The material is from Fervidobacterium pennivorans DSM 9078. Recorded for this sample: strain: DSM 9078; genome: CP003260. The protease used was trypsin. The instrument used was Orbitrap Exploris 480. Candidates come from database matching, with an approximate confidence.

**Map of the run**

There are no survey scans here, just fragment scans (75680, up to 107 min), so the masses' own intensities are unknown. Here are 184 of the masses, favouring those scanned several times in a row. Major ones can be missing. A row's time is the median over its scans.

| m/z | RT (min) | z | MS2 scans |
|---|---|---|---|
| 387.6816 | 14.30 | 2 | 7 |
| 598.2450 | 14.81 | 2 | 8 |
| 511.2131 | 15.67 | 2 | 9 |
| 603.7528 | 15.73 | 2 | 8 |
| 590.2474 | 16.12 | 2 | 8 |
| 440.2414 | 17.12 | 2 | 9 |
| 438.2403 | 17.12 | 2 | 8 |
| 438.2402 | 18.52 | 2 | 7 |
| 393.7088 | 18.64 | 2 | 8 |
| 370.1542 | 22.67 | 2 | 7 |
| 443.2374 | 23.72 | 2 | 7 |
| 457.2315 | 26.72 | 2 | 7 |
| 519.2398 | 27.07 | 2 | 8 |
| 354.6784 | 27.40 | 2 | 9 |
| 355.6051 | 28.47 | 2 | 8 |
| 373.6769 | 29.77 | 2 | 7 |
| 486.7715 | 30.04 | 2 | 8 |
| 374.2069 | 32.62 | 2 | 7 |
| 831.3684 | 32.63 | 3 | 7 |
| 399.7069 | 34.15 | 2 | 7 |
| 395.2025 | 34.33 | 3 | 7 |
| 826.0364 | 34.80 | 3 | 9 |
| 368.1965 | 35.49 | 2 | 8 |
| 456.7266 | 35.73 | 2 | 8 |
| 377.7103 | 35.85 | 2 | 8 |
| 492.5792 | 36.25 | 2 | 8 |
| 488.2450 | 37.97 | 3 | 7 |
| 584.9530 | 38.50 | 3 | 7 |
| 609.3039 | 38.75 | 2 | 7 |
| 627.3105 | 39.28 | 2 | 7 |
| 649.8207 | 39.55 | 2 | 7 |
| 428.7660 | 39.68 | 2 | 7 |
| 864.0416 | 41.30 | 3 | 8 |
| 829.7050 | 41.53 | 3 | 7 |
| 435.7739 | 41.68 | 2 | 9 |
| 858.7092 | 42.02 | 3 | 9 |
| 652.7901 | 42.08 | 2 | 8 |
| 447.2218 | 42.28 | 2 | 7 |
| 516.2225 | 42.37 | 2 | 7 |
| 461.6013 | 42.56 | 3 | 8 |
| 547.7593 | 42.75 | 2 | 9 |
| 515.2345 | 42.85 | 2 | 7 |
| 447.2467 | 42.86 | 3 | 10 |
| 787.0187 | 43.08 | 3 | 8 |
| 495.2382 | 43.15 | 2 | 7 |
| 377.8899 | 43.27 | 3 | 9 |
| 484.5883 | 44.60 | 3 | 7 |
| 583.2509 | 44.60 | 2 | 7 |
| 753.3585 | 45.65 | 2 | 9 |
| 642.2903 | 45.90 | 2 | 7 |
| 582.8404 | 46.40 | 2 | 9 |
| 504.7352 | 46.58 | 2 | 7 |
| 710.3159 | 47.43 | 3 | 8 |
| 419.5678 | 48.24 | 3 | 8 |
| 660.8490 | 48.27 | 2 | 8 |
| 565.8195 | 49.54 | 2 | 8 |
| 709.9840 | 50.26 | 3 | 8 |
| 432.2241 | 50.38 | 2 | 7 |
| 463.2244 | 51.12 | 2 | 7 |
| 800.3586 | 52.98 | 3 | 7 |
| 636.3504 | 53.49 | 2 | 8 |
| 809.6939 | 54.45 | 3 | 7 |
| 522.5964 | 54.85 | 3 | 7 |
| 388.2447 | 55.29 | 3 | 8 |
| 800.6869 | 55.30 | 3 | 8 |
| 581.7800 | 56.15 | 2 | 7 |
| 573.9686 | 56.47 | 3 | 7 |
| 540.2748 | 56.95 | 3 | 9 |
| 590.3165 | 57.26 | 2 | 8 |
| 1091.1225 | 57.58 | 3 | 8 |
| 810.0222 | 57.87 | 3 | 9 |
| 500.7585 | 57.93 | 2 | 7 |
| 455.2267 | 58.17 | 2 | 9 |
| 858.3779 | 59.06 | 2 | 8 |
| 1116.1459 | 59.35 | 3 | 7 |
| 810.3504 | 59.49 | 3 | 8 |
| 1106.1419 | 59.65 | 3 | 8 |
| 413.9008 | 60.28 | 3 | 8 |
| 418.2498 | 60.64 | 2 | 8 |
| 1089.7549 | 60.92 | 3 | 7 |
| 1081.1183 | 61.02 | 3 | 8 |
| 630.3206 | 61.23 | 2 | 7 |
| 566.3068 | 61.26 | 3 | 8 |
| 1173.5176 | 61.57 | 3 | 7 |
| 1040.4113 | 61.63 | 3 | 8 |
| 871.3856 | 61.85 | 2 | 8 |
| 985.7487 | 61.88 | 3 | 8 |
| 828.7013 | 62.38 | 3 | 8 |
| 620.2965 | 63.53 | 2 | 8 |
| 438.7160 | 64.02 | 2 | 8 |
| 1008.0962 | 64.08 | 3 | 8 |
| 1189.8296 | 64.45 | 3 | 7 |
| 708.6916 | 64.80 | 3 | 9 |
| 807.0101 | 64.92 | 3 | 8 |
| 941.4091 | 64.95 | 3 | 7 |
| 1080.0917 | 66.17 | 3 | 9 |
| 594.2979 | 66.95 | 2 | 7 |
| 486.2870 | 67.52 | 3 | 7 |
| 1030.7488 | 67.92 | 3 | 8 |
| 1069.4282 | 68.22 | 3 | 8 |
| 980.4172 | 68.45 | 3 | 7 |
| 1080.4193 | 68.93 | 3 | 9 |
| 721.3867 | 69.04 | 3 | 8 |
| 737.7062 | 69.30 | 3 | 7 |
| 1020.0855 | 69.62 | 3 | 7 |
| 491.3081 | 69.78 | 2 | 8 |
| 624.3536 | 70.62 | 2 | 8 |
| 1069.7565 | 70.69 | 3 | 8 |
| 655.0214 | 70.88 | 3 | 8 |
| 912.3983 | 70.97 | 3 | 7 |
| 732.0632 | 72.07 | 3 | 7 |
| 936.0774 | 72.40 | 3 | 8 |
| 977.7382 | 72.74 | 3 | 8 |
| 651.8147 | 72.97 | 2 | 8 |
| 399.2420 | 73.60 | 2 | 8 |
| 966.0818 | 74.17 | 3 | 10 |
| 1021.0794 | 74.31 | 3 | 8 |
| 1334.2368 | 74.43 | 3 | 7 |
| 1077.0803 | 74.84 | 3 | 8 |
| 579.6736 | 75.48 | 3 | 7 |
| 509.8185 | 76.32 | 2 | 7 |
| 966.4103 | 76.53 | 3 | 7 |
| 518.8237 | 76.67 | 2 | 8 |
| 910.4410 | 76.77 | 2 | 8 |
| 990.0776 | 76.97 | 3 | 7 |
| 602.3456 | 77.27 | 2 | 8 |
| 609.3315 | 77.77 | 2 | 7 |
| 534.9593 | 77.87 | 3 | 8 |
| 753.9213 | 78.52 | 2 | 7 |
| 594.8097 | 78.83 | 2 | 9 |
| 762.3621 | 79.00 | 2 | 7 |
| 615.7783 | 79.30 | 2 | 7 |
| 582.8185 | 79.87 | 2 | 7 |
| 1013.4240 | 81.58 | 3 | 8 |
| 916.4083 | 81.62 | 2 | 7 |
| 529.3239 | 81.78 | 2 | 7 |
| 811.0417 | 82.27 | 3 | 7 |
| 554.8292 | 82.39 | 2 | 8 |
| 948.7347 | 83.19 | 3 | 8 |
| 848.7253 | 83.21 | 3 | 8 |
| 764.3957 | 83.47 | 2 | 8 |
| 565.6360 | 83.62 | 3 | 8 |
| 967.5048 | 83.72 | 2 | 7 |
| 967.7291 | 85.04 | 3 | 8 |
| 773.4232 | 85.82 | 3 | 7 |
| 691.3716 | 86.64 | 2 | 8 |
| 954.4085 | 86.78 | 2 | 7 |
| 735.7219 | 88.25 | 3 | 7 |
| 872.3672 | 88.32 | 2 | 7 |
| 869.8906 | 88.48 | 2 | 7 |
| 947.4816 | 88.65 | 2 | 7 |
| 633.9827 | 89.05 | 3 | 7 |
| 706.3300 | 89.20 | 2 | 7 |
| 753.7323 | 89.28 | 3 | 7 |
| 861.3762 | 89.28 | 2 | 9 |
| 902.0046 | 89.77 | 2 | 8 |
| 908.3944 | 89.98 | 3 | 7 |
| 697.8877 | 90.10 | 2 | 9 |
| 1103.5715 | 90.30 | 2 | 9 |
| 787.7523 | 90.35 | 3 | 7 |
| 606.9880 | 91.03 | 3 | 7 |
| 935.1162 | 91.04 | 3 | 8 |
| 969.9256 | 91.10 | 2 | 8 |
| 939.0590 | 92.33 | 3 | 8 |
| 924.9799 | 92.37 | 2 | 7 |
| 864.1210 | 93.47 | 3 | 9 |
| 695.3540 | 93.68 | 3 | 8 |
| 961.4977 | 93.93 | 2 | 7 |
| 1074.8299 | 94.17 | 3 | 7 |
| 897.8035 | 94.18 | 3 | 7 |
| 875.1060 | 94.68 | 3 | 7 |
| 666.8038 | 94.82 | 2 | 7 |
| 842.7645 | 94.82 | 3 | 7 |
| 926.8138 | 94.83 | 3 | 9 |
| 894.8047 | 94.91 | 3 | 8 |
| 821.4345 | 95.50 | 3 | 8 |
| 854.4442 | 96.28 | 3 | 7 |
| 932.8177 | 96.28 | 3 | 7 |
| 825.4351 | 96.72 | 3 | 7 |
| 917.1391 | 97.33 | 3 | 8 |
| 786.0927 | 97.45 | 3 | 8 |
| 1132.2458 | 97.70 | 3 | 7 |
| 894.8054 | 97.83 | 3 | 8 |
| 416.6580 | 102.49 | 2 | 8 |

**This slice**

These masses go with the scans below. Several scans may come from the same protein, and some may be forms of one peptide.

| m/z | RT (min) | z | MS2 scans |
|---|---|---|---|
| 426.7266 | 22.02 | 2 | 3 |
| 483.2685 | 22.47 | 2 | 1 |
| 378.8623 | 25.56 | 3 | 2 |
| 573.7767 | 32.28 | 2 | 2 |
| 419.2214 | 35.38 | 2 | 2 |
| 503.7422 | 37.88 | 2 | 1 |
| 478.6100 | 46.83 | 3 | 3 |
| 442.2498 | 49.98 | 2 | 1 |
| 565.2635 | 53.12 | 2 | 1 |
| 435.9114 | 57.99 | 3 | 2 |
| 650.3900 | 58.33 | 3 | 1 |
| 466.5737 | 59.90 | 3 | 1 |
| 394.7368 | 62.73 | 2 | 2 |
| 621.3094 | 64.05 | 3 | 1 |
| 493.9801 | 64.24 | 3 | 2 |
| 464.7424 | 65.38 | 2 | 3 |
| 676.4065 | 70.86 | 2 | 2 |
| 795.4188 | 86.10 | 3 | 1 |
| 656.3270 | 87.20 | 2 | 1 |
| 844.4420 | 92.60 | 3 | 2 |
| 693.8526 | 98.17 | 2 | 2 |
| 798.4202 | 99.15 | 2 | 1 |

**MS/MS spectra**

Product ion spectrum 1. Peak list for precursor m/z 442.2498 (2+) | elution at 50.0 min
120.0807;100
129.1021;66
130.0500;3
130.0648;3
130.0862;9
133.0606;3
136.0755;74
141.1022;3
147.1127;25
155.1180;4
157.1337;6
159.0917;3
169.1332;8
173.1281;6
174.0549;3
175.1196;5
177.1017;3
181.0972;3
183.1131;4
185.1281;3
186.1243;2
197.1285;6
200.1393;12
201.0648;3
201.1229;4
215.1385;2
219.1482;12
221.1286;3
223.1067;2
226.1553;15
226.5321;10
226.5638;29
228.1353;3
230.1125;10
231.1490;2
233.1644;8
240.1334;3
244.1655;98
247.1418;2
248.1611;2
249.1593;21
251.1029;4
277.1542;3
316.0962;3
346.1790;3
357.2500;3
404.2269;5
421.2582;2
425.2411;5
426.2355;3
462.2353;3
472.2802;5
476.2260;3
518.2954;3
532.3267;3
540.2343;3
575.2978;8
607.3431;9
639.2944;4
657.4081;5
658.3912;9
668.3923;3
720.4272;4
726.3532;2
Assignments:
- 147.1127: y1
- 244.1655: y2
- 357.2500: y3
- 607.3431: y5
- 720.4272: y6
- 277.1542: b2
- 129.1021: y1-H2O
- 130.0862: y1-NH3
- 226.1553: y2-H2O
- 346.1790: b3-H2O
- 249.1593: a2
- 136.0755: imm. Y
Candidate sequences:
#1 YLSYLPK (strong, 95%)
Source protein: WxcM-like protein,NAD dependent epimerase/dehydratase family protein (Ferpe_0105, H9U9S4)

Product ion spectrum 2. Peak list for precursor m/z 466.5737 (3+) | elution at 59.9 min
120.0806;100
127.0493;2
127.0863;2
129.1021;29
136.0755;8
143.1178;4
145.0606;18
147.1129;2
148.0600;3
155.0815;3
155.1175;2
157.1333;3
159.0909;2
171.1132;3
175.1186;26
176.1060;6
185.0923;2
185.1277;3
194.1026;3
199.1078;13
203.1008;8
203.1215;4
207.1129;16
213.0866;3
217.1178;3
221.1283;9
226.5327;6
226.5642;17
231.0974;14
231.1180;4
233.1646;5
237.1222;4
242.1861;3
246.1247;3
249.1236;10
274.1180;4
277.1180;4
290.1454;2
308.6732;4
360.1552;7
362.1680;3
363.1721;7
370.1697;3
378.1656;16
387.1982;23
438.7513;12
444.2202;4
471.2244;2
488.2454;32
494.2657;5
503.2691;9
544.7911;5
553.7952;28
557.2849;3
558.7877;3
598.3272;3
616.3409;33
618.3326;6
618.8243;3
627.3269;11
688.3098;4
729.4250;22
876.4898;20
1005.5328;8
Assignments:
- 175.1186: y1
- 290.1454: y2
- 387.1982: y3
- 194.1026: y3^2+
- 488.2454: y4
- 616.3409: y5
- 308.6732: y5^2+
- 729.4250: y6
- 876.4898: y7
- 438.7513: y7^2+
- 1005.5328: y8
- 503.2691: y8^2+
- 553.7952: y9^2+
- 627.3269: y10^2+
- 145.0606: b2
- 370.1697: y3-NH3
- 598.3272: y5-H2O
- 494.2657: y8-H2O^2+
- 544.7911: y9-H2O^2+
- 127.0493: b2-H2O
- 274.1180: b3-H2O
- 171.1132: internal-TP-CO
- 185.0923: internal-PD-CO
- 199.1078: internal-TP
- 203.1008: internal-TE-CO
- 213.0866: internal-PD
- 221.1283: internal-FT-CO
- 231.0974: internal-TE
- 242.1861: internal-LK
- 249.1236: internal-FT
- 277.1180: internal-EF
- 360.1552: internal-FTE-H2O
- 378.1656: internal-FTE
- 120.0806: imm. F
Candidate sequences:
#1 GSFTEFLKTPDR (very strong, 99%)
Source protein: WxcM-like protein,NAD dependent epimerase/dehydratase family protein (Ferpe_0105, H9U9S4)

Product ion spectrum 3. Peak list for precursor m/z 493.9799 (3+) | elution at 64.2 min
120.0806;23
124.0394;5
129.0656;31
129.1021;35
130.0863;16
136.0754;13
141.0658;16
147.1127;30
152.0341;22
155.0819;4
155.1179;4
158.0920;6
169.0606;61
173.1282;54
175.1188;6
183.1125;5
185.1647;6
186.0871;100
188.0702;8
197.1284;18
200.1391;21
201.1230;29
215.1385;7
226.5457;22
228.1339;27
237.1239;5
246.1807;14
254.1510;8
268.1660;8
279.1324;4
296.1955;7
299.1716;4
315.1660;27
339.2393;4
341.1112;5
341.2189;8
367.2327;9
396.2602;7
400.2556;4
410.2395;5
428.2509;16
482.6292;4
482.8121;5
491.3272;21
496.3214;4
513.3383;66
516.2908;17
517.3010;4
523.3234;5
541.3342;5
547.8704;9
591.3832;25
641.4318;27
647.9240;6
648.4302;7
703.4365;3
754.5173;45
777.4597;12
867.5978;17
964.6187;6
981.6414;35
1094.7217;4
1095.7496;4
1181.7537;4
Assignments:
- 147.1127: y1
- 246.1807: y2
- 513.3383: y5
- 641.4318: y6
- 754.5173: y7
- 867.5978: y8
- 981.6414: y9
- 491.3272: y9^2+
- 1094.7217: y10
- 547.8704: y10^2+
- 1181.7537: y11
- 591.3832: y11^2+
- 647.9240: y12^2+
- 186.0871: b2
- 299.1716: b3
- 129.1021: y1-H2O
- 130.0863: y1-NH3
- 964.6187: y9-NH3
- 482.8121: y9-NH3^2+
- 703.4365: y13-NH3^2+
- 169.0606: b2-NH3
- 158.0920: a2
- 155.0819: internal-PG
- 173.1282: internal-IS-CO
- 183.1125: internal-IS-H2O
- 200.1391: internal-IN-CO
- 201.1230: internal-IS
- 228.1339: internal-IN
- 268.1660: internal-PGI
- 315.1660: internal-SIN
- 339.2393: internal-IKP
- 341.2189: internal-INI
- 367.2327: internal-PGIV
- 396.2602: internal-IKPG
- 428.2509: internal-ISIN
- 648.4302: y12^2+ isotope
Candidate sequences:
#1 GQISINIIKPGIVK (very strong, 99%)
Source protein: WxcM-like protein,NAD dependent epimerase/dehydratase family protein (Ferpe_0105, H9U9S4)

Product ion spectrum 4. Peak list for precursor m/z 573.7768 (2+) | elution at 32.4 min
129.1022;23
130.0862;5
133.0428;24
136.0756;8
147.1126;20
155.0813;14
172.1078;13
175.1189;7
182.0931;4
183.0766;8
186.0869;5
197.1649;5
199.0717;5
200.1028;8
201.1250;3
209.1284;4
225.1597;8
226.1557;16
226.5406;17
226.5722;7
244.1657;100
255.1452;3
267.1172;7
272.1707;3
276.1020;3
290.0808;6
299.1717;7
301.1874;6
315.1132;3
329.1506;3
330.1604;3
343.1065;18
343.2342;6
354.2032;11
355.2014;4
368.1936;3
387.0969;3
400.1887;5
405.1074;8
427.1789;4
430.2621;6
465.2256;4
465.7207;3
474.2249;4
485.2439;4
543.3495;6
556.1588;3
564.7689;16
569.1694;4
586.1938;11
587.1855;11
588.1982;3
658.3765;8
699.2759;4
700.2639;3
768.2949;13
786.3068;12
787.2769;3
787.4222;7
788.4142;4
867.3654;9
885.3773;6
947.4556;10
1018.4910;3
Assignments:
- 147.1126: y1
- 244.1657: y2
- 343.2342: y3
- 430.2621: y4
- 543.3495: y5
- 658.3765: y6
- 787.4222: y7
- 947.4556: y8
- 474.2249: y8^2+
- 1018.4910: y9
- 200.1028: b2
- 129.1022: y1-H2O
- 130.0862: y1-NH3
- 226.1557: y2-H2O
- 465.2256: y8-H2O^2+
- 182.0931: b2-H2O
- 183.0766: b2-NH3
- 343.1065: b3-NH3
- 586.1938: b5-H2O
- 699.2759: b6-H2O
- 700.2639: b6-NH3
- 786.3068: b7-H2O
- 885.3773: b8-H2O
- 172.1078: a2
- 564.7689: precursor-H2O^2+
- 201.1250: internal-LS
- 290.0808: internal-C[Carbamidomethyl]E
- 387.0969: internal-C[Carbamidomethyl]ED-H2O
- 405.1074: internal-C[Carbamidomethyl]ED
- 133.0428: imm. C(cam)
Candidate sequences:
#1 QAC[Carbamidomethyl]EDLSVPK (very strong, 99%)
Source protein: WxcM-like protein,NAD dependent epimerase/dehydratase family protein (Ferpe_0105, H9U9S4)

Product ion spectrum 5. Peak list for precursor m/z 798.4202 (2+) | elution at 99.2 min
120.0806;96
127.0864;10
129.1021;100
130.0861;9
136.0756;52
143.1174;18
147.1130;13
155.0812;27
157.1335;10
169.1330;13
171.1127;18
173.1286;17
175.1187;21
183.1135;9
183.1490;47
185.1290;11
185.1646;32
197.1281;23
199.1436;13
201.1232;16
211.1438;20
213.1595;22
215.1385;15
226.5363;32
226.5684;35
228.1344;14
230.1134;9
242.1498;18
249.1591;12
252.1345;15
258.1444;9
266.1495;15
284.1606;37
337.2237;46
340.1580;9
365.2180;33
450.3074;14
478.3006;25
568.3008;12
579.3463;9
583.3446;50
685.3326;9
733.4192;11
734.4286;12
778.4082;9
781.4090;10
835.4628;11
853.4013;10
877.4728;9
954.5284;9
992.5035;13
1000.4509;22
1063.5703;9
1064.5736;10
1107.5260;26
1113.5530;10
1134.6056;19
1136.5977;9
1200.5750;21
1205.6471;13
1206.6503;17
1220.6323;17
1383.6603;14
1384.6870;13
Assignments:
- 175.1187: y1
- 778.4082: y6
- 877.4728: y7
- 992.5035: y8
- 1107.5260: y9
- 1383.6603: y11
- 213.1595: b2
- 185.1646: a2
- 120.0806: imm. F
- 136.0756: imm. Y
Candidate sequences:
#1 LVYIDDVVDEFIR (very strong, 99%)
Source protein: WxcM-like protein,NAD dependent epimerase/dehydratase family protein (Ferpe_0105, H9U9S4)

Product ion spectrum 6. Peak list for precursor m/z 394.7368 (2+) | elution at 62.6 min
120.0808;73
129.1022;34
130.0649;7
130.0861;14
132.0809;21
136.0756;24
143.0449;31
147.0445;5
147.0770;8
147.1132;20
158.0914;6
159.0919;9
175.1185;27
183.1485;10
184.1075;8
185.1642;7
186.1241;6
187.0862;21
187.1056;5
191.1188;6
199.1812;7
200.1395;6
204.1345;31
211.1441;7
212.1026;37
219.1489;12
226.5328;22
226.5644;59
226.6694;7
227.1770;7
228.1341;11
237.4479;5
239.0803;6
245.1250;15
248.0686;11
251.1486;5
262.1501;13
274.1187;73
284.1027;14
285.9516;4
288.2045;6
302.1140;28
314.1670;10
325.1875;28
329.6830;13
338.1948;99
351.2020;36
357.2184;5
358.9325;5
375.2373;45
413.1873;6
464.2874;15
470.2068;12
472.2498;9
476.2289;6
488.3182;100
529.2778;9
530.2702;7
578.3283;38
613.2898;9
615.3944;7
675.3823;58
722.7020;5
Assignments:
- 147.1132: y1
- 204.1345: y2
- 351.2020: y3
- 464.2874: y4
- 578.3283: y5
- 675.3823: y6
- 338.1948: y6^2+
- 211.1441: b2
- 325.1875: b3
- 129.1022: y1-H2O
- 130.0861: y1-NH3
- 186.1241: y2-H2O
- 187.1056: y2-NH3
- 329.6830: y6-NH3^2+
- 183.1485: a2
- 529.2778: internal-PNLFG
- 120.0808: imm. F
Candidate sequences:
#1 LPNLFGK (very strong, 99%)
Source protein: WxcM-like protein,NAD dependent epimerase/dehydratase family protein (Ferpe_0105, H9U9S4)

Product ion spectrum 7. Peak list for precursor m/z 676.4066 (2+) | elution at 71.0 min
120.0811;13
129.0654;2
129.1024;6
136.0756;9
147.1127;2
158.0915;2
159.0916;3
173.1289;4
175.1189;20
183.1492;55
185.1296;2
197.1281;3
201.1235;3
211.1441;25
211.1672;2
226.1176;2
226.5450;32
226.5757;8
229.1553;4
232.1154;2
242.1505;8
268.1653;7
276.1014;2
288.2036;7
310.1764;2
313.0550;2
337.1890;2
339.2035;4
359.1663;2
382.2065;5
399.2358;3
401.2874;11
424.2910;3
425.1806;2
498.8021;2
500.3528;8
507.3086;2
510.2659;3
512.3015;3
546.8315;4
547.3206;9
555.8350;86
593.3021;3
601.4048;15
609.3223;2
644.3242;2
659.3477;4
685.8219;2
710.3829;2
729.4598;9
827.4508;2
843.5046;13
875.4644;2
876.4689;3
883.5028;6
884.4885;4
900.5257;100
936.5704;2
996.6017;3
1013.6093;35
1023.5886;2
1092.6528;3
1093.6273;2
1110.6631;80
Assignments: nothing assigned
Candidate sequences: not identified

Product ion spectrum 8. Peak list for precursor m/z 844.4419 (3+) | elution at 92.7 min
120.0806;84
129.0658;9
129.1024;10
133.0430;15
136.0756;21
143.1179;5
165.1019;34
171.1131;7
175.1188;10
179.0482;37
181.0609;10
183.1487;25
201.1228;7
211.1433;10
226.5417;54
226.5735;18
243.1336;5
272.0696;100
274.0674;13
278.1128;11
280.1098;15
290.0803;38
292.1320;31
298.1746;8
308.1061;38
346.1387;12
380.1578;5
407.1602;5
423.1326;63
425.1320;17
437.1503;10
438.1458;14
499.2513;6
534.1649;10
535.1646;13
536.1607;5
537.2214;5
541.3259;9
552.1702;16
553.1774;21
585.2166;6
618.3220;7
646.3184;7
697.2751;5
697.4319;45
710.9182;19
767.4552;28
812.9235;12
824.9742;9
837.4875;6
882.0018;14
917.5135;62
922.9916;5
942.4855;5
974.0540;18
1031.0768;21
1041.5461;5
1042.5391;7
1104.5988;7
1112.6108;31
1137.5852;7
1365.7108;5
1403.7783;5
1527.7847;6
Assignments:
- 175.1188: y1
- 697.4319: y6
- 541.3259: y9^2+
- 710.9182: y12^2+
- 767.4552: y13^2+
- 824.9742: y14^2+
- 882.0018: y15^2+
- 917.5135: y16^2+
- 974.0540: y17^2+
- 1031.0768: y18^2+
- 1112.6108: y19^2+
- 308.1061: b2
- 585.2166: b4
- 280.1098: a2
- 438.1458: internal-C[Carbamidomethyl]YN
- 120.0806: imm. F
- 133.0430: imm. C(cam)
- 136.0756: imm. Y
Candidate sequences:
#1 FC[Carbamidomethyl]YNIANDLPIEIRDPNVVLR (very strong, 99%)
Source protein: WxcM-like protein,NAD dependent epimerase/dehydratase family protein (Ferpe_0105, H9U9S4)

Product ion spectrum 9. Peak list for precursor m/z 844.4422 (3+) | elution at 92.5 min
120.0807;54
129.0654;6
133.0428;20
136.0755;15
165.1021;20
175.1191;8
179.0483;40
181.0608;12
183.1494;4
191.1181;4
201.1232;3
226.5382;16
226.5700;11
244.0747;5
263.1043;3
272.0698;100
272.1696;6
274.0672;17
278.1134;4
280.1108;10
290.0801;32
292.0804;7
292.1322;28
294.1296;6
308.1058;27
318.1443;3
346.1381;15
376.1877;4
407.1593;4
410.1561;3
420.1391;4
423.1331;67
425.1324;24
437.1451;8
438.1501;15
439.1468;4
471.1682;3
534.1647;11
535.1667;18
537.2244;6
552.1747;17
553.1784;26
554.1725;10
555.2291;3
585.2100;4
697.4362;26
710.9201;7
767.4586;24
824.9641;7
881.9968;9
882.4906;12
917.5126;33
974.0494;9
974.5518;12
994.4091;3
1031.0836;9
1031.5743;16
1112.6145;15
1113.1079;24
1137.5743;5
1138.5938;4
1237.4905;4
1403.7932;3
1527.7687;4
The same precursor as scan 8 and at about the same time. Recurring here: that scan's y12^2+, y13^2+, y14^2+, y15^2+, y16^2+, y17^2+, y18^2+ and y19^2+.
Assignments:
- 175.1191: y1
- 697.4362: y6
- 710.9201: y12^2+
- 767.4586: y13^2+
- 824.9641: y14^2+
- 881.9968: y15^2+
- 917.5126: y16^2+
- 974.0494: y17^2+
- 1031.0836: y18^2+
- 1112.6145: y19^2+
- 308.1058: b2
- 471.1682: b3
- 585.2100: b4
- 1403.7932: y12-NH3
- 280.1108: a2
- 120.0807: imm. F
- 133.0428: imm. C(cam)
- 136.0755: imm. Y
- 882.4906: y15^2+ isotope
- 974.5518: y17^2+ isotope
- 1113.1079: y19^2+ isotope
Candidate sequences:
#1 FC[Carbamidomethyl]YNIANDLPIEIRDPNVVLR (very strong, 99%)
Source protein: WxcM-like protein,NAD dependent epimerase/dehydratase family protein (Ferpe_0105, H9U9S4)

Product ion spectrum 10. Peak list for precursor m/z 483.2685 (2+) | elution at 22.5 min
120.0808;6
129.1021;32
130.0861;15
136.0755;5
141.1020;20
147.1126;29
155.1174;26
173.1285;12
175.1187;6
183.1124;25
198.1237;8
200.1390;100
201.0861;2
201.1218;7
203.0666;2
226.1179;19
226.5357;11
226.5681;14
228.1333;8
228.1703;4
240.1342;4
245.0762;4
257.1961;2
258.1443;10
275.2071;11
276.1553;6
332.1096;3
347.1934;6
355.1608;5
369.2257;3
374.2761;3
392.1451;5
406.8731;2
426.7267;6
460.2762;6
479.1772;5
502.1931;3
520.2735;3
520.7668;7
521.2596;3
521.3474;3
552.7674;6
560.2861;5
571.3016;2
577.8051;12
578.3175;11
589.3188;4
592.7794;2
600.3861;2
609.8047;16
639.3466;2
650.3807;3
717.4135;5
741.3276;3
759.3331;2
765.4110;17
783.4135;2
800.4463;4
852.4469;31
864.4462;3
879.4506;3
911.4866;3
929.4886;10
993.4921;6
Assignments:
- 147.1126: y1
- 275.2071: y2
- 374.2761: y3
- 521.3474: y4
- 650.3807: y5
- 765.4110: y6
- 852.4469: y7
- 426.7267: y7^2+
- 201.1218: b2
- 129.1021: y1-H2O
- 130.0861: y1-NH3
- 257.1961: y2-H2O
- 183.1124: b2-H2O
- 173.1285: a2
- 332.1096: internal-SDE
- 392.1451: internal-DEF
- 479.1772: internal-SDEF
- 120.0808: imm. F
Candidate sequences:
#1 LSDEFVKK (very strong, 99%)
Source protein: WxcM-like protein,NAD dependent epimerase/dehydratase family protein (Ferpe_0105, H9U9S4)
Further peaks fit a co-eluting peptide: NIPQEM[Oxidation]KELAEK (3+), giving b2 228.1333, y2 276.1553, y3 347.1934, y4 460.2762, y5 589.3188, y6 717.4135, y7 864.4462, y8 993.4921

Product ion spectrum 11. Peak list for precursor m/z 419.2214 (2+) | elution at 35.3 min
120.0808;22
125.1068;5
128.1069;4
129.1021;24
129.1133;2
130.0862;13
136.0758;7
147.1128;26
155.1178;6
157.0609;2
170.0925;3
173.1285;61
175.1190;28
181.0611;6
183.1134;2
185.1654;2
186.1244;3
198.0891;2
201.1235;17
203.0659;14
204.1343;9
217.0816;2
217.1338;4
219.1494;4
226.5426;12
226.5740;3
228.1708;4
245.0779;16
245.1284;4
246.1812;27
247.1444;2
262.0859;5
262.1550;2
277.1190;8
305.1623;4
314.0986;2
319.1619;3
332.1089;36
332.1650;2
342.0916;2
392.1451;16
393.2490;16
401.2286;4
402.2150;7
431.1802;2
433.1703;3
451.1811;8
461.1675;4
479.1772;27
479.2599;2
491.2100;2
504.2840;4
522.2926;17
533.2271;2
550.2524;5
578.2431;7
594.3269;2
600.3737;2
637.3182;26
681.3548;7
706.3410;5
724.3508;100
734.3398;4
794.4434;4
Against scan 10, the neutral mass is about 128.09 Da lighter. Recurring here: scan 10's b2 and y1. Shifted by that mass: scan 10's y3 to 246.1812 (y2 here), y4 to 393.2490 (y3 here), y5 to 522.2926 (y4 here), y6 to 637.3182 (y5 here), y7 to 724.3508 (y6 here).
Assignments:
- 147.1128: y1
- 246.1812: y2
- 393.2490: y3
- 522.2926: y4
- 637.3182: y5
- 319.1619: y5^2+
- 724.3508: y6
- 201.1235: b2
- 129.1021: y1-H2O
- 130.0862: y1-NH3
- 228.1708: y2-H2O
- 504.2840: y4-H2O
- 706.3410: y6-H2O
- 183.1134: b2-H2O
- 173.1285: a2
- 203.0659: internal-SD
- 217.0816: internal-DE-CO
- 219.1494: internal-FV-CO
- 245.0779: internal-DE
- 247.1444: internal-FV
- 277.1190: internal-EF
- 314.0986: internal-SDE-H2O
- 332.1089: internal-SDE
- 392.1451: internal-DEF
- 479.1772: internal-SDEF
- 491.2100: internal-DEFV
- 120.0808: imm. F
Candidate sequences:
#1 LSDEFVK (very strong, 99%)
Source protein: WxcM-like protein,NAD dependent epimerase/dehydratase family protein (Ferpe_0105, H9U9S4)

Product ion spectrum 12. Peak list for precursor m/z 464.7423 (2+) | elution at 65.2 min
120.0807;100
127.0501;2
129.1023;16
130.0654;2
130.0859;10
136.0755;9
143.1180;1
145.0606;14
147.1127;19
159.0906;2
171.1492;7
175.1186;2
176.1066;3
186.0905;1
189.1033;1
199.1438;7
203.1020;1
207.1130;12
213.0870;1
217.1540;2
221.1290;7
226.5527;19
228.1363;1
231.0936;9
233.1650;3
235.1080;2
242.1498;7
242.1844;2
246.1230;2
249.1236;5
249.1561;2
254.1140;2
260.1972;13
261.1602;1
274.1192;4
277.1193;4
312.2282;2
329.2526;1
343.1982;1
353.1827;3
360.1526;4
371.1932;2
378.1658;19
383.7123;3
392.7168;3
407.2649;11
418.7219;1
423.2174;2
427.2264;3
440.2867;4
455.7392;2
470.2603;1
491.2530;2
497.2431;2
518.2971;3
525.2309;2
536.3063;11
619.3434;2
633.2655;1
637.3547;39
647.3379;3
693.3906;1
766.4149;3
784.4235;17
Against scan 2, the neutral mass is about 469.23 Da lighter. Recurring here: that scan's b2. Moved by the same mass, divided by the ion's charge: scan 2's y5 to 147.1127 (y1 here), y6 to 260.1972 (y2 here), y7 to 407.2649 (y3 here), y8 to 536.3063 (y4 here), y10^2+ to 392.7168 (y6^2+ here).
Assignments:
- 147.1127: y1
- 260.1972: y2
- 407.2649: y3
- 536.3063: y4
- 637.3547: y5
- 784.4235: y6
- 392.7168: y6^2+
- 145.0606: b2
- 129.1023: y1-H2O
- 130.0859: y1-NH3
- 242.1844: y2-H2O
- 518.2971: y4-H2O
- 619.3434: y5-H2O
- 766.4149: y6-H2O
- 383.7123: y6-H2O^2+
- 427.2264: y7-H2O^2+
- 127.0501: b2-H2O
- 274.1192: b3-H2O
- 455.7392: precursor-H2O^2+
- 207.1130: internal-SF-CO
- 221.1290: internal-FT-CO
- 233.1650: internal-FL-CO
- 235.1080: internal-SF
- 249.1236: internal-FT
- 261.1602: internal-FL
- 277.1193: internal-EF
- 360.1526: internal-FTE-H2O
- 378.1658: internal-FTE
- 491.2530: internal-TEFL
- 525.2309: internal-FTEF
- 120.0807: imm. F
Candidate sequences:
#1 GSFTEFLK (very strong, 99%)
Source protein: WxcM-like protein,NAD dependent epimerase/dehydratase family protein (Ferpe_0105, H9U9S4)

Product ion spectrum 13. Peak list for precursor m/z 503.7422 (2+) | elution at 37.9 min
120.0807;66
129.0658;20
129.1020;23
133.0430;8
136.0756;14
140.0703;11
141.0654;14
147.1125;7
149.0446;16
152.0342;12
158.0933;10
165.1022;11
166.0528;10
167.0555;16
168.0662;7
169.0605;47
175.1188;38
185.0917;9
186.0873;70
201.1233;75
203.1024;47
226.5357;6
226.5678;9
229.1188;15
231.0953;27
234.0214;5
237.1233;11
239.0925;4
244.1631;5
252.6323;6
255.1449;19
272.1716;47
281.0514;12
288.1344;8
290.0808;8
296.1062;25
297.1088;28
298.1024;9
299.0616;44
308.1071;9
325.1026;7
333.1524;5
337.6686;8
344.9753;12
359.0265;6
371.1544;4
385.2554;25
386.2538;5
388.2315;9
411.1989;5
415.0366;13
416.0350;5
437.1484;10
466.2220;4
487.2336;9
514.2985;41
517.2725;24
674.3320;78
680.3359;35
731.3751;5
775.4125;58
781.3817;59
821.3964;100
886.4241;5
Assignments:
- 175.1188: y1
- 272.1716: y2
- 385.2554: y3
- 514.2985: y4
- 674.3320: y5
- 337.6686: y5^2+
- 821.3964: y6
- 411.1989: y6^2+
- 186.0873: b2
- 333.1524: b3
- 255.1449: y2-NH3
- 466.2220: y7-H2O^2+
- 169.0605: b2-NH3
- 158.0933: a2
- 290.0808: internal-C[Carbamidomethyl]E
- 308.1071: internal-FC[Carbamidomethyl]
- 437.1484: internal-FC[Carbamidomethyl]E
- 120.0807: imm. F
- 133.0430: imm. C(cam)
Candidate sequences:
#1 GQFC[Carbamidomethyl]EIPR (very strong, 99%)
Source protein: WxcM-like protein,NAD dependent epimerase/dehydratase family protein (Ferpe_0105, H9U9S4)

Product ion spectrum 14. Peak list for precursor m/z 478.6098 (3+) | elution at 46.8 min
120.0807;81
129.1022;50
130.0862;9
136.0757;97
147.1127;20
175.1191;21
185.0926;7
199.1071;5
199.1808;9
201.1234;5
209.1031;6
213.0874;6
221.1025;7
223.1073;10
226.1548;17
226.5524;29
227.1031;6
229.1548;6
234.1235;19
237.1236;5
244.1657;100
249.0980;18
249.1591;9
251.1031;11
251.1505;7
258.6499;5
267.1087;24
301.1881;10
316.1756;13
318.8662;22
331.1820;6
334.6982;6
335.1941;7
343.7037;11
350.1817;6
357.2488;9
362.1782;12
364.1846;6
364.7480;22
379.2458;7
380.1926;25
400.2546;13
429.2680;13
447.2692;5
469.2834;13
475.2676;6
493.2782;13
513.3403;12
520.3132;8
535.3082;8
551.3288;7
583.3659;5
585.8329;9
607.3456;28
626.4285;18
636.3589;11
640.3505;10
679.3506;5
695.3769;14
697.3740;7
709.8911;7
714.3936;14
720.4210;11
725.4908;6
Against scan 1, this peptide measures about 550.32 Da heavier. Shared peaks include that scan's y1, y2, y3 and y5.
Assignments:
- 147.1127: y1
- 244.1657: y2
- 357.2488: y3
- 520.3132: y4
- 607.3456: y5
- 379.2458: b3
- 551.3288: b5
- 714.3936: b6
- 129.1022: y1-H2O
- 130.0862: y1-NH3
- 226.1548: y2-H2O
- 697.3740: b6-NH3
- 364.1846: internal-YLS
- 136.0757: imm. Y
Candidate sequences:
#1 KLHATYLSYLPK (very strong, 99%)
Source protein: WxcM-like protein,NAD dependent epimerase/dehydratase family protein (Ferpe_0105, H9U9S4)
Further peaks fit a co-eluting peptide: ETVIIVGPK (2+), giving y3 301.1881, y4 400.2546, y5 513.3403, y6 626.4285, y7 725.4908

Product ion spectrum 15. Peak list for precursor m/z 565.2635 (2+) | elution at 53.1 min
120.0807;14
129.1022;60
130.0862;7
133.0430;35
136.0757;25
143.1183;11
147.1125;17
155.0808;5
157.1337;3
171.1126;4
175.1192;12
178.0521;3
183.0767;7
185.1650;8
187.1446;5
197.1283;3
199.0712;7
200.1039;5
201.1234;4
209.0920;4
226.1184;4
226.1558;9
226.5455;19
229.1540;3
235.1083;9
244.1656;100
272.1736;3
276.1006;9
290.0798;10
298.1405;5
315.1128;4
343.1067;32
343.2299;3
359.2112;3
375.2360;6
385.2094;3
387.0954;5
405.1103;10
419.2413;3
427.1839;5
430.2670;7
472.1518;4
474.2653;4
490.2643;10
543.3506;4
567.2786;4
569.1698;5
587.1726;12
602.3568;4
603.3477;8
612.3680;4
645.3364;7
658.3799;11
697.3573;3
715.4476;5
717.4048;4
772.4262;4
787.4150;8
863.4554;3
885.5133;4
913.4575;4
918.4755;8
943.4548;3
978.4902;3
Compared with scan 4, the neutral mass is about 17.03 Da lighter. Shared peaks include that scan's y1, y2, y3, y4, y5, y6 and y7. Shifted by that mass: scan 4's b2 to 183.0767.
Assignments:
- 147.1125: y1
- 244.1656: y2
- 343.2299: y3
- 430.2670: y4
- 543.3506: y5
- 272.1736: y5^2+
- 658.3799: y6
- 787.4150: y7
- 183.0767: b2
- 343.1067: b3
- 472.1518: b4
- 587.1726: b5
- 129.1022: y1-H2O
- 130.0862: y1-NH3
- 226.1558: y2-H2O
- 385.2094: y7-H2O^2+
- 569.1698: b5-H2O
- 155.0808: a2
- 315.1128: a3
- 387.0954: internal-C[Carbamidomethyl]ED-H2O
- 405.1103: internal-C[Carbamidomethyl]ED
- 133.0430: imm. C(cam)
Candidate sequences:
#1 [Gln->pyro-Glu]-QAC[Carbamidomethyl]EDLSVPK (very strong, 99%)
Source protein: WxcM-like protein,NAD dependent epimerase/dehydratase family protein (Ferpe_0105, H9U9S4)

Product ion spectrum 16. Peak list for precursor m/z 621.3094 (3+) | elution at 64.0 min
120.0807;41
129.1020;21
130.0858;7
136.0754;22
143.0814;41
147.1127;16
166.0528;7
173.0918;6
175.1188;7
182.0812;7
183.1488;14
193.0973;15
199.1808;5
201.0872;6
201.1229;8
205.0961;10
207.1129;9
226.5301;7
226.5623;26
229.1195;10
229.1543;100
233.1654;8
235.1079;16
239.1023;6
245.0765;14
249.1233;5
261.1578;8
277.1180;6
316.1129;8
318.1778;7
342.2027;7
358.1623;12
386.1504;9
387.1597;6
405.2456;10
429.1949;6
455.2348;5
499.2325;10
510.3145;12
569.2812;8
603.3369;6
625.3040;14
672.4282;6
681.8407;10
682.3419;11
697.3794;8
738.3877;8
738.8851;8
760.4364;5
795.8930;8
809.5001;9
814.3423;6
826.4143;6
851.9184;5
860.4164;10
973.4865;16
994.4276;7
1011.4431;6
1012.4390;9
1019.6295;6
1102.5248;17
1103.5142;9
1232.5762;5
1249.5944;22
Assignments:
- 147.1127: y1
- 261.1578: y2
- 318.1778: y3
- 455.2348: y4
- 569.2812: y5
- 697.3794: y6
- 826.4143: y7
- 973.4865: y8
- 1102.5248: y9
- 1249.5944: y10
- 625.3040: y10^2+
- 681.8407: y11^2+
- 738.3877: y12^2+
- 795.8930: y13^2+
- 860.4164: y14^2+
- 143.0814: b2
- 129.1020: y1-H2O
- 130.0858: y1-NH3
- 1232.5762: y10-NH3
- 851.9184: y14-NH3^2+
- 316.1129: internal-AED
- 342.2027: internal-DLL
- 358.1623: internal-EDL
- 429.1949: internal-AEDL
- 120.0807: imm. F
- 682.3419: y11^2+ isotope
- 738.8851: y12^2+ isotope
Candidate sequences:
#1 AAEDLLFEFEKNHGNK (very strong, 99%)
Source protein: WxcM-like protein,NAD dependent epimerase/dehydratase family protein (Ferpe_0105, H9U9S4)

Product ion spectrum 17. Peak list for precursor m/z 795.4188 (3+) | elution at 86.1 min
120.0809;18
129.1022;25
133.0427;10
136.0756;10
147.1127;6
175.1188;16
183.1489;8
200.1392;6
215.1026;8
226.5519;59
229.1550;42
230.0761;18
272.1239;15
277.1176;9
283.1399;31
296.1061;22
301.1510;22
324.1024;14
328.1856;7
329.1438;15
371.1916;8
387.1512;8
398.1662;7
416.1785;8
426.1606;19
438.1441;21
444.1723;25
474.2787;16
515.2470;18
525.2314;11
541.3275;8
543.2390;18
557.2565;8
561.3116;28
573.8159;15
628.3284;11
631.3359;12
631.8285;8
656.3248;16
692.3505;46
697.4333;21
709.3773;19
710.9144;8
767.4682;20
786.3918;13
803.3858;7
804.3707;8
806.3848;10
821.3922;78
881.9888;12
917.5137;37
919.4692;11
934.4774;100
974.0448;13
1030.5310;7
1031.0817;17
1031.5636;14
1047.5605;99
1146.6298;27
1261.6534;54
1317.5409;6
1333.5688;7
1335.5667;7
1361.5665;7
Against scan 8, this peptide measures about 147.07 Da lighter. Recurring here: scan 8's y6, y9^2+, y12^2+, y13^2+, y15^2+, y16^2+, y17^2+ and y18^2+. Shifted by that mass: scan 8's b4 to 438.1441 (b3 here).
Assignments:
- 175.1188: y1
- 697.4333: y6
- 541.3275: y9^2+
- 710.9144: y12^2+
- 767.4682: y13^2+
- 881.9888: y15^2+
- 917.5137: y16^2+
- 974.0448: y17^2+
- 1031.0817: y18^2+
- 324.1024: b2
- 438.1441: b3
- 133.0427: a1
- 296.1061: a2
- 136.0756: imm. Y
Candidate sequences:
#1 C[Carbamidomethyl]YNIANDLPIEIRDPNVVLR (strong, 90%)
Source protein: WxcM-like protein,NAD dependent epimerase/dehydratase family protein (Ferpe_0105, H9U9S4)

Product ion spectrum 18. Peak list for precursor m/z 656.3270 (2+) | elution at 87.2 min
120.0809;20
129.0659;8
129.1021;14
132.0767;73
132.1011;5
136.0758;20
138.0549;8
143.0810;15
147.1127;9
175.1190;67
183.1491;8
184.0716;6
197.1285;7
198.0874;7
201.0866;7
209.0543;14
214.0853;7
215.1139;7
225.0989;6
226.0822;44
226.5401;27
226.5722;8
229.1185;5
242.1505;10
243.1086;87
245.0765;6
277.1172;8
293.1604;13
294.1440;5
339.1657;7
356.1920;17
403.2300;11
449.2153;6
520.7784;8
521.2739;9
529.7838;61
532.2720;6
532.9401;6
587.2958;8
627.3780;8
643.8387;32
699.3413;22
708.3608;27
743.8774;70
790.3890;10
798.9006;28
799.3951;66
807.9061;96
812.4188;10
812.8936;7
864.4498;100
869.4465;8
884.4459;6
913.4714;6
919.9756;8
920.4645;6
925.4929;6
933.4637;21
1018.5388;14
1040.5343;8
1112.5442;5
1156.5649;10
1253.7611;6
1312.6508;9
Compared with scan 16, the neutral mass is about 550.27 Da lighter. The peaks in common include scan 16's b2 and y1. Moved by the same mass: scan 16's y10 to 699.3413 (y5 here).
Assignments:
- 147.1127: y1
- 699.3413: y5
- 812.4188: y6
- 925.4929: y7
- 1040.5343: y8
- 520.7784: y8^2+
- 143.0810: b2
- 129.1021: y1-H2O
- 120.0809: imm. F
Candidate sequences:
#1 AAEDLLFEFEK (strong, 90%)
Source protein: WxcM-like protein,NAD dependent epimerase/dehydratase family protein (Ferpe_0105, H9U9S4)

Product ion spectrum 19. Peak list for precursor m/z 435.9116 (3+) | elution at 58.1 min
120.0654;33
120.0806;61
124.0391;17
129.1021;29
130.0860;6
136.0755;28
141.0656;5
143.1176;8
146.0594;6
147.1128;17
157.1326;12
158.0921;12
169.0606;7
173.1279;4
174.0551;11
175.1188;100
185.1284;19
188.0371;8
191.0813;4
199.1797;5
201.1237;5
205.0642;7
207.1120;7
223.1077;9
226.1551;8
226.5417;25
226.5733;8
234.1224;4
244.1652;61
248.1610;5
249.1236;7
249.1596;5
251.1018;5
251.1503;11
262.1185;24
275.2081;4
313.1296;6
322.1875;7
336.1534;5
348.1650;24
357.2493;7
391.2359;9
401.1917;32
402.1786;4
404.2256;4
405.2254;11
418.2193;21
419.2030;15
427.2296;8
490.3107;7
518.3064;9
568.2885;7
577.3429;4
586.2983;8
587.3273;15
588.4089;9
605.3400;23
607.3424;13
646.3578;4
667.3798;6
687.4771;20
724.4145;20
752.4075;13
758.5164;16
Against scan 14, the neutral mass is about 128.09 Da lighter. Recurring here: scan 14's y1, y2, y3 and y5. Shifted by that mass: scan 14's b3 to 251.1503 (b2 here), b6 to 586.2983 (b5 here).
Assignments:
- 147.1128: y1
- 244.1652: y2
- 357.2493: y3
- 607.3424: y5
- 251.1503: b2
- 322.1875: b3
- 586.2983: b5
- 129.1021: y1-H2O
- 130.0860: y1-NH3
- 226.1551: y2-H2O
- 405.2254: b4-H2O
- 568.2885: b5-H2O
- 136.0755: imm. Y
Candidate sequences:
#1 LHATYLSYLPK (very strong, 99%)
Source protein: WxcM-like protein,NAD dependent epimerase/dehydratase family protein (Ferpe_0105, H9U9S4)

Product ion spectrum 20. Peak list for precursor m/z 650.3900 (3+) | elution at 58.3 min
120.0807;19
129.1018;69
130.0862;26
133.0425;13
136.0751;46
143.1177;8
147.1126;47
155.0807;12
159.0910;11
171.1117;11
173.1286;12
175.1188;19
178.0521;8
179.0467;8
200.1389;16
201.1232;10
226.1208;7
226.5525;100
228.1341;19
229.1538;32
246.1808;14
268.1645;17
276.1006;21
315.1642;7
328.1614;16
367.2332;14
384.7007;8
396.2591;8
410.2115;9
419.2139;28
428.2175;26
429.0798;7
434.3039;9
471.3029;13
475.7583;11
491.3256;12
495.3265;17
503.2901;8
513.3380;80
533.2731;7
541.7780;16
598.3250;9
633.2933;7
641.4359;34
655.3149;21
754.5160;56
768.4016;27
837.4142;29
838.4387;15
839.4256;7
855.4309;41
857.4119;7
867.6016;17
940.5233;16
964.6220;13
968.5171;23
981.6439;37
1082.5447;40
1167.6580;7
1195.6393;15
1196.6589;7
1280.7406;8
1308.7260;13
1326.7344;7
Compared with scan 3, the neutral mass is about 469.23 Da heavier. The peaks in common include that scan's y1, y2, y5, y6, y7, y8, y9 and y9^2+. Moved by the same mass: scan 3's b2 to 655.3149 (b6 here), b3 to 768.4016 (b7 here).
Assignments:
- 147.1126: y1
- 246.1808: y2
- 513.3380: y5
- 641.4359: y6
- 754.5160: y7
- 867.6016: y8
- 434.3039: y8^2+
- 981.6439: y9
- 491.3256: y9^2+
- 655.3149: b6
- 328.1614: b6^2+
- 768.4016: b7
- 384.7007: b7^2+
- 855.4309: b8
- 428.2175: b8^2+
- 968.5171: b9
- 541.7780: b10^2+
- 1195.6393: b11
- 598.3250: b11^2+
- 1308.7260: b12
- 129.1018: y1-H2O
- 130.0862: y1-NH3
- 229.1538: y2-NH3
- 964.6220: y9-NH3
- 837.4142: b8-H2O
- 419.2139: b8-H2O^2+
- 475.7583: b9-H2O^2+
- 533.2731: b10-NH3^2+
- 171.1117: a2
- 940.5233: a9
- 155.0807: internal-PG
- 173.1286: internal-IS-CO
- 200.1389: internal-IN-CO
- 201.1232: internal-IS
- 228.1341: internal-IN
- 268.1645: internal-PGI
- 315.1642: internal-SIN
- 367.2332: internal-PGIV
- 396.2591: internal-IKPG
Candidate sequences:
#1 TPDRGQISINIIKPGIVK (very strong, 99%)
Source protein: WxcM-like protein,NAD dependent epimerase/dehydratase family protein (Ferpe_0105, H9U9S4)

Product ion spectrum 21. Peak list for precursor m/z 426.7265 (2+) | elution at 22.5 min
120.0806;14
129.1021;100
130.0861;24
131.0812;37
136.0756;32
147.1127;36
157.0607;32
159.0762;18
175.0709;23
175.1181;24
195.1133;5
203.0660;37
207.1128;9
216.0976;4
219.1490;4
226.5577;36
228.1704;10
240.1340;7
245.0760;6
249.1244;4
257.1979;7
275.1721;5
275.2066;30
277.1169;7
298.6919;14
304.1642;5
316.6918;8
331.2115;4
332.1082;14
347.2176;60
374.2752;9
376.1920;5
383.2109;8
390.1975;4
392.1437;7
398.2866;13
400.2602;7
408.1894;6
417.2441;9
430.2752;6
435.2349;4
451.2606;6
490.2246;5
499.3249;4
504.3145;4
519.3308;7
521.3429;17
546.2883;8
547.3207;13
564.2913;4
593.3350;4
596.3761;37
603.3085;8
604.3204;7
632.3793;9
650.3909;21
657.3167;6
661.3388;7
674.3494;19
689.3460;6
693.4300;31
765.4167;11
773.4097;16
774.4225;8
Compared with scan 10, this peptide measures about 113.08 Da lighter. Recurring here: that scan's y1, y2, y3, y4, y5 and y6.
Assignments:
- 147.1127: y1
- 275.2066: y2
- 374.2752: y3
- 521.3429: y4
- 650.3909: y5
- 765.4167: y6
- 383.2109: y6^2+
- 203.0660: b2
- 332.1082: b3
- 129.1021: y1-H2O
- 130.0861: y1-NH3
- 257.1979: y2-H2O
- 504.3145: y4-NH3
- 632.3793: y5-H2O
- 316.6918: y5-H2O^2+
- 175.0709: a2
- 392.1437: internal-DEF
- 120.0806: imm. F
Candidate sequences:
#1 SDEFVKK (very strong, 99%)
Source protein: WxcM-like protein,NAD dependent epimerase/dehydratase family protein (Ferpe_0105, H9U9S4)

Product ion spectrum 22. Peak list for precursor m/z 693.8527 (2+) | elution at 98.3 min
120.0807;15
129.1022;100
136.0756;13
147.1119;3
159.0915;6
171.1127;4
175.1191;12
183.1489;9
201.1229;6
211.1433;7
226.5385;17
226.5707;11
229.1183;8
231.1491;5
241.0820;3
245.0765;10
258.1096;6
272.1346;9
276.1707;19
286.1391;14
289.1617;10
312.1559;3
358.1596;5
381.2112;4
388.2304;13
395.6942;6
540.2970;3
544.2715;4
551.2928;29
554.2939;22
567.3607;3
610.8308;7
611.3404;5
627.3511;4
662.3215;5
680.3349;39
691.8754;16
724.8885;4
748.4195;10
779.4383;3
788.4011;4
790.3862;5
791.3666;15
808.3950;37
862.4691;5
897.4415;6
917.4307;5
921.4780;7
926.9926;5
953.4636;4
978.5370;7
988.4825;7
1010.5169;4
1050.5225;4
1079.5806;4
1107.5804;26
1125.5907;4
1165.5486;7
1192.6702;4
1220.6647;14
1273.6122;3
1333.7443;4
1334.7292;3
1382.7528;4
Assignments:
- 147.1119: y1
- 381.2112: y3
- 544.2715: y4
- 788.4011: y6
- 917.4307: y7
- 988.4825: y8
- 551.2928: y9^2+
- 1273.6122: y11
- 171.1127: b2
- 286.1391: b3
- 129.1022: y1-H2O
- 276.1707: y2-H2O
- 120.0807: imm. F
- 136.0756: imm. Y
Candidate sequences:
#1 LGDLAEMIYSFK (very strong, 99%)
Source protein: WxcM-like protein,NAD dependent epimerase/dehydratase family protein (Ferpe_0105, H9U9S4)

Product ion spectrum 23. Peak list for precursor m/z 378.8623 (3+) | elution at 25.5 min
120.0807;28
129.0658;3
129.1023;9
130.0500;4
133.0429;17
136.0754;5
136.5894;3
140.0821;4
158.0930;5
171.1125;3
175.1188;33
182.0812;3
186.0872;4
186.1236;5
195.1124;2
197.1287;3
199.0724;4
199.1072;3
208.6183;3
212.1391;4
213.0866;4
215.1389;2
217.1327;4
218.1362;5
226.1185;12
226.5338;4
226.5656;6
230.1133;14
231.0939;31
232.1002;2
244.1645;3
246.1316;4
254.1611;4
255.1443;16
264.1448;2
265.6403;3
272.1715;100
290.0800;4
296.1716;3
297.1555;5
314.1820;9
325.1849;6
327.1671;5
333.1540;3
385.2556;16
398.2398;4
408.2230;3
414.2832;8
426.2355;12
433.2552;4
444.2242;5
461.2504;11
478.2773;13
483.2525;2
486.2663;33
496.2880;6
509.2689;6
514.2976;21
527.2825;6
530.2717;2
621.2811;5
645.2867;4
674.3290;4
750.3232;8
Relative to scan 13, this peptide measures about 128.10 Da heavier. The peaks in common include that scan's y1, y2, y3, y4 and y5. Shifted by that mass: scan 13's b2 to 314.1820 (b3 here), b3 to 461.2504 (b4 here).
Assignments:
- 175.1188: y1
- 272.1715: y2
- 136.5894: y2^2+
- 385.2556: y3
- 514.2976: y4
- 674.3290: y5
- 186.1236: b2
- 314.1820: b3
- 461.2504: b4
- 621.2811: b5
- 750.3232: b6
- 158.0930: y1-NH3
- 254.1611: y2-H2O
- 255.1443: y2-NH3
- 496.2880: y4-H2O
- 296.1716: b3-H2O
- 297.1555: b3-NH3
- 444.2242: b4-NH3
- 433.2552: a4
- 186.0872: internal-GQ
- 290.0800: internal-C[Carbamidomethyl]E
- 333.1540: internal-GQF
- 120.0807: imm. F
- 133.0429: imm. C(cam)
Candidate sequences:
#1 KGQFC[Carbamidomethyl]EIPR (very strong, 99%)
Source protein: WxcM-like protein,NAD dependent epimerase/dehydratase family protein (Ferpe_0105, H9U9S4)

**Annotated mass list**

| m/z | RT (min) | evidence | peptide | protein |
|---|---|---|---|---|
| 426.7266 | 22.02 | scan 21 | SDEFVKK | WxcM-like protein,NAD dependent epimerase/dehydratase family protein (H9U9S4) |
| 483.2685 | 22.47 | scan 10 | LSDEFVKK | WxcM-like protein,NAD dependent epimerase/dehydratase family protein (H9U9S4) |
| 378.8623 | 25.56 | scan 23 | KGQFC[Carbamidomethyl]EIPR | WxcM-like protein,NAD dependent epimerase/dehydratase family protein (H9U9S4) |
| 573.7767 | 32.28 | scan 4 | QAC[Carbamidomethyl]EDLSVPK | WxcM-like protein,NAD dependent epimerase/dehydratase family protein (H9U9S4) |
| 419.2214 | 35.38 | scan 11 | LSDEFVK | WxcM-like protein,NAD dependent epimerase/dehydratase family protein (H9U9S4) |
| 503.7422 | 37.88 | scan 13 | GQFC[Carbamidomethyl]EIPR | WxcM-like protein,NAD dependent epimerase/dehydratase family protein (H9U9S4) |
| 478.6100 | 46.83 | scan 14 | KLHATYLSYLPK | WxcM-like protein,NAD dependent epimerase/dehydratase family protein (H9U9S4) |
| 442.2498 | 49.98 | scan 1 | YLSYLPK | WxcM-like protein,NAD dependent epimerase/dehydratase family protein (H9U9S4) |
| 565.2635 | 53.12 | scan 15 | [Gln->pyro-Glu]-QAC[Carbamidomethyl]EDLSVPK | WxcM-like protein,NAD dependent epimerase/dehydratase family protein (H9U9S4) |
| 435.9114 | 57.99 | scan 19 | LHATYLSYLPK | WxcM-like protein,NAD dependent epimerase/dehydratase family protein (H9U9S4) |
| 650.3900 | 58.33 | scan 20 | TPDRGQISINIIKPGIVK | WxcM-like protein,NAD dependent epimerase/dehydratase family protein (H9U9S4) |
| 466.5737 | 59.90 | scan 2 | GSFTEFLKTPDR | WxcM-like protein,NAD dependent epimerase/dehydratase family protein (H9U9S4) |
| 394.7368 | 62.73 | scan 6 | LPNLFGK | WxcM-like protein,NAD dependent epimerase/dehydratase family protein (H9U9S4) |
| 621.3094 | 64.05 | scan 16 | AAEDLLFEFEKNHGNK | WxcM-like protein,NAD dependent epimerase/dehydratase family protein (H9U9S4) |
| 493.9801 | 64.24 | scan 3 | GQISINIIKPGIVK | WxcM-like protein,NAD dependent epimerase/dehydratase family protein (H9U9S4) |
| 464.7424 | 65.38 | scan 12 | GSFTEFLK | WxcM-like protein,NAD dependent epimerase/dehydratase family protein (H9U9S4) |
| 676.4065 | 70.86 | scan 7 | unlabelled | - |
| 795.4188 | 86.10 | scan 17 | C[Carbamidomethyl]YNIANDLPIEIRDPNVVLR | WxcM-like protein,NAD dependent epimerase/dehydratase family protein (H9U9S4) |
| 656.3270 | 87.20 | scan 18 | AAEDLLFEFEK | WxcM-like protein,NAD dependent epimerase/dehydratase family protein (H9U9S4) |
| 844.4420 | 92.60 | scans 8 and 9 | FC[Carbamidomethyl]YNIANDLPIEIRDPNVVLR | WxcM-like protein,NAD dependent epimerase/dehydratase family protein (H9U9S4) |
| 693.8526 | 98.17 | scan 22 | LGDLAEMIYSFK | WxcM-like protein,NAD dependent epimerase/dehydratase family protein (H9U9S4) |
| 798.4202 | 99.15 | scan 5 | LVYIDDVVDEFIR | WxcM-like protein,NAD dependent epimerase/dehydratase family protein (H9U9S4) |

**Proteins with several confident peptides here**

- Scans 1, 2, 3, 4, 5, 6, 8, 9, 10, 11, 12, 13, 14, 15, 16, 17, 18, 19, 20, 21, 22 and 23: 20 peptides of WxcM-like protein,NAD dependent epimerase/dehydratase family protein (Ferpe_0105, H9U9S4). These scans cover residues 109-124, 130-136, 149-182, 191-199, 205-245 and 260-285 of its 369 residues.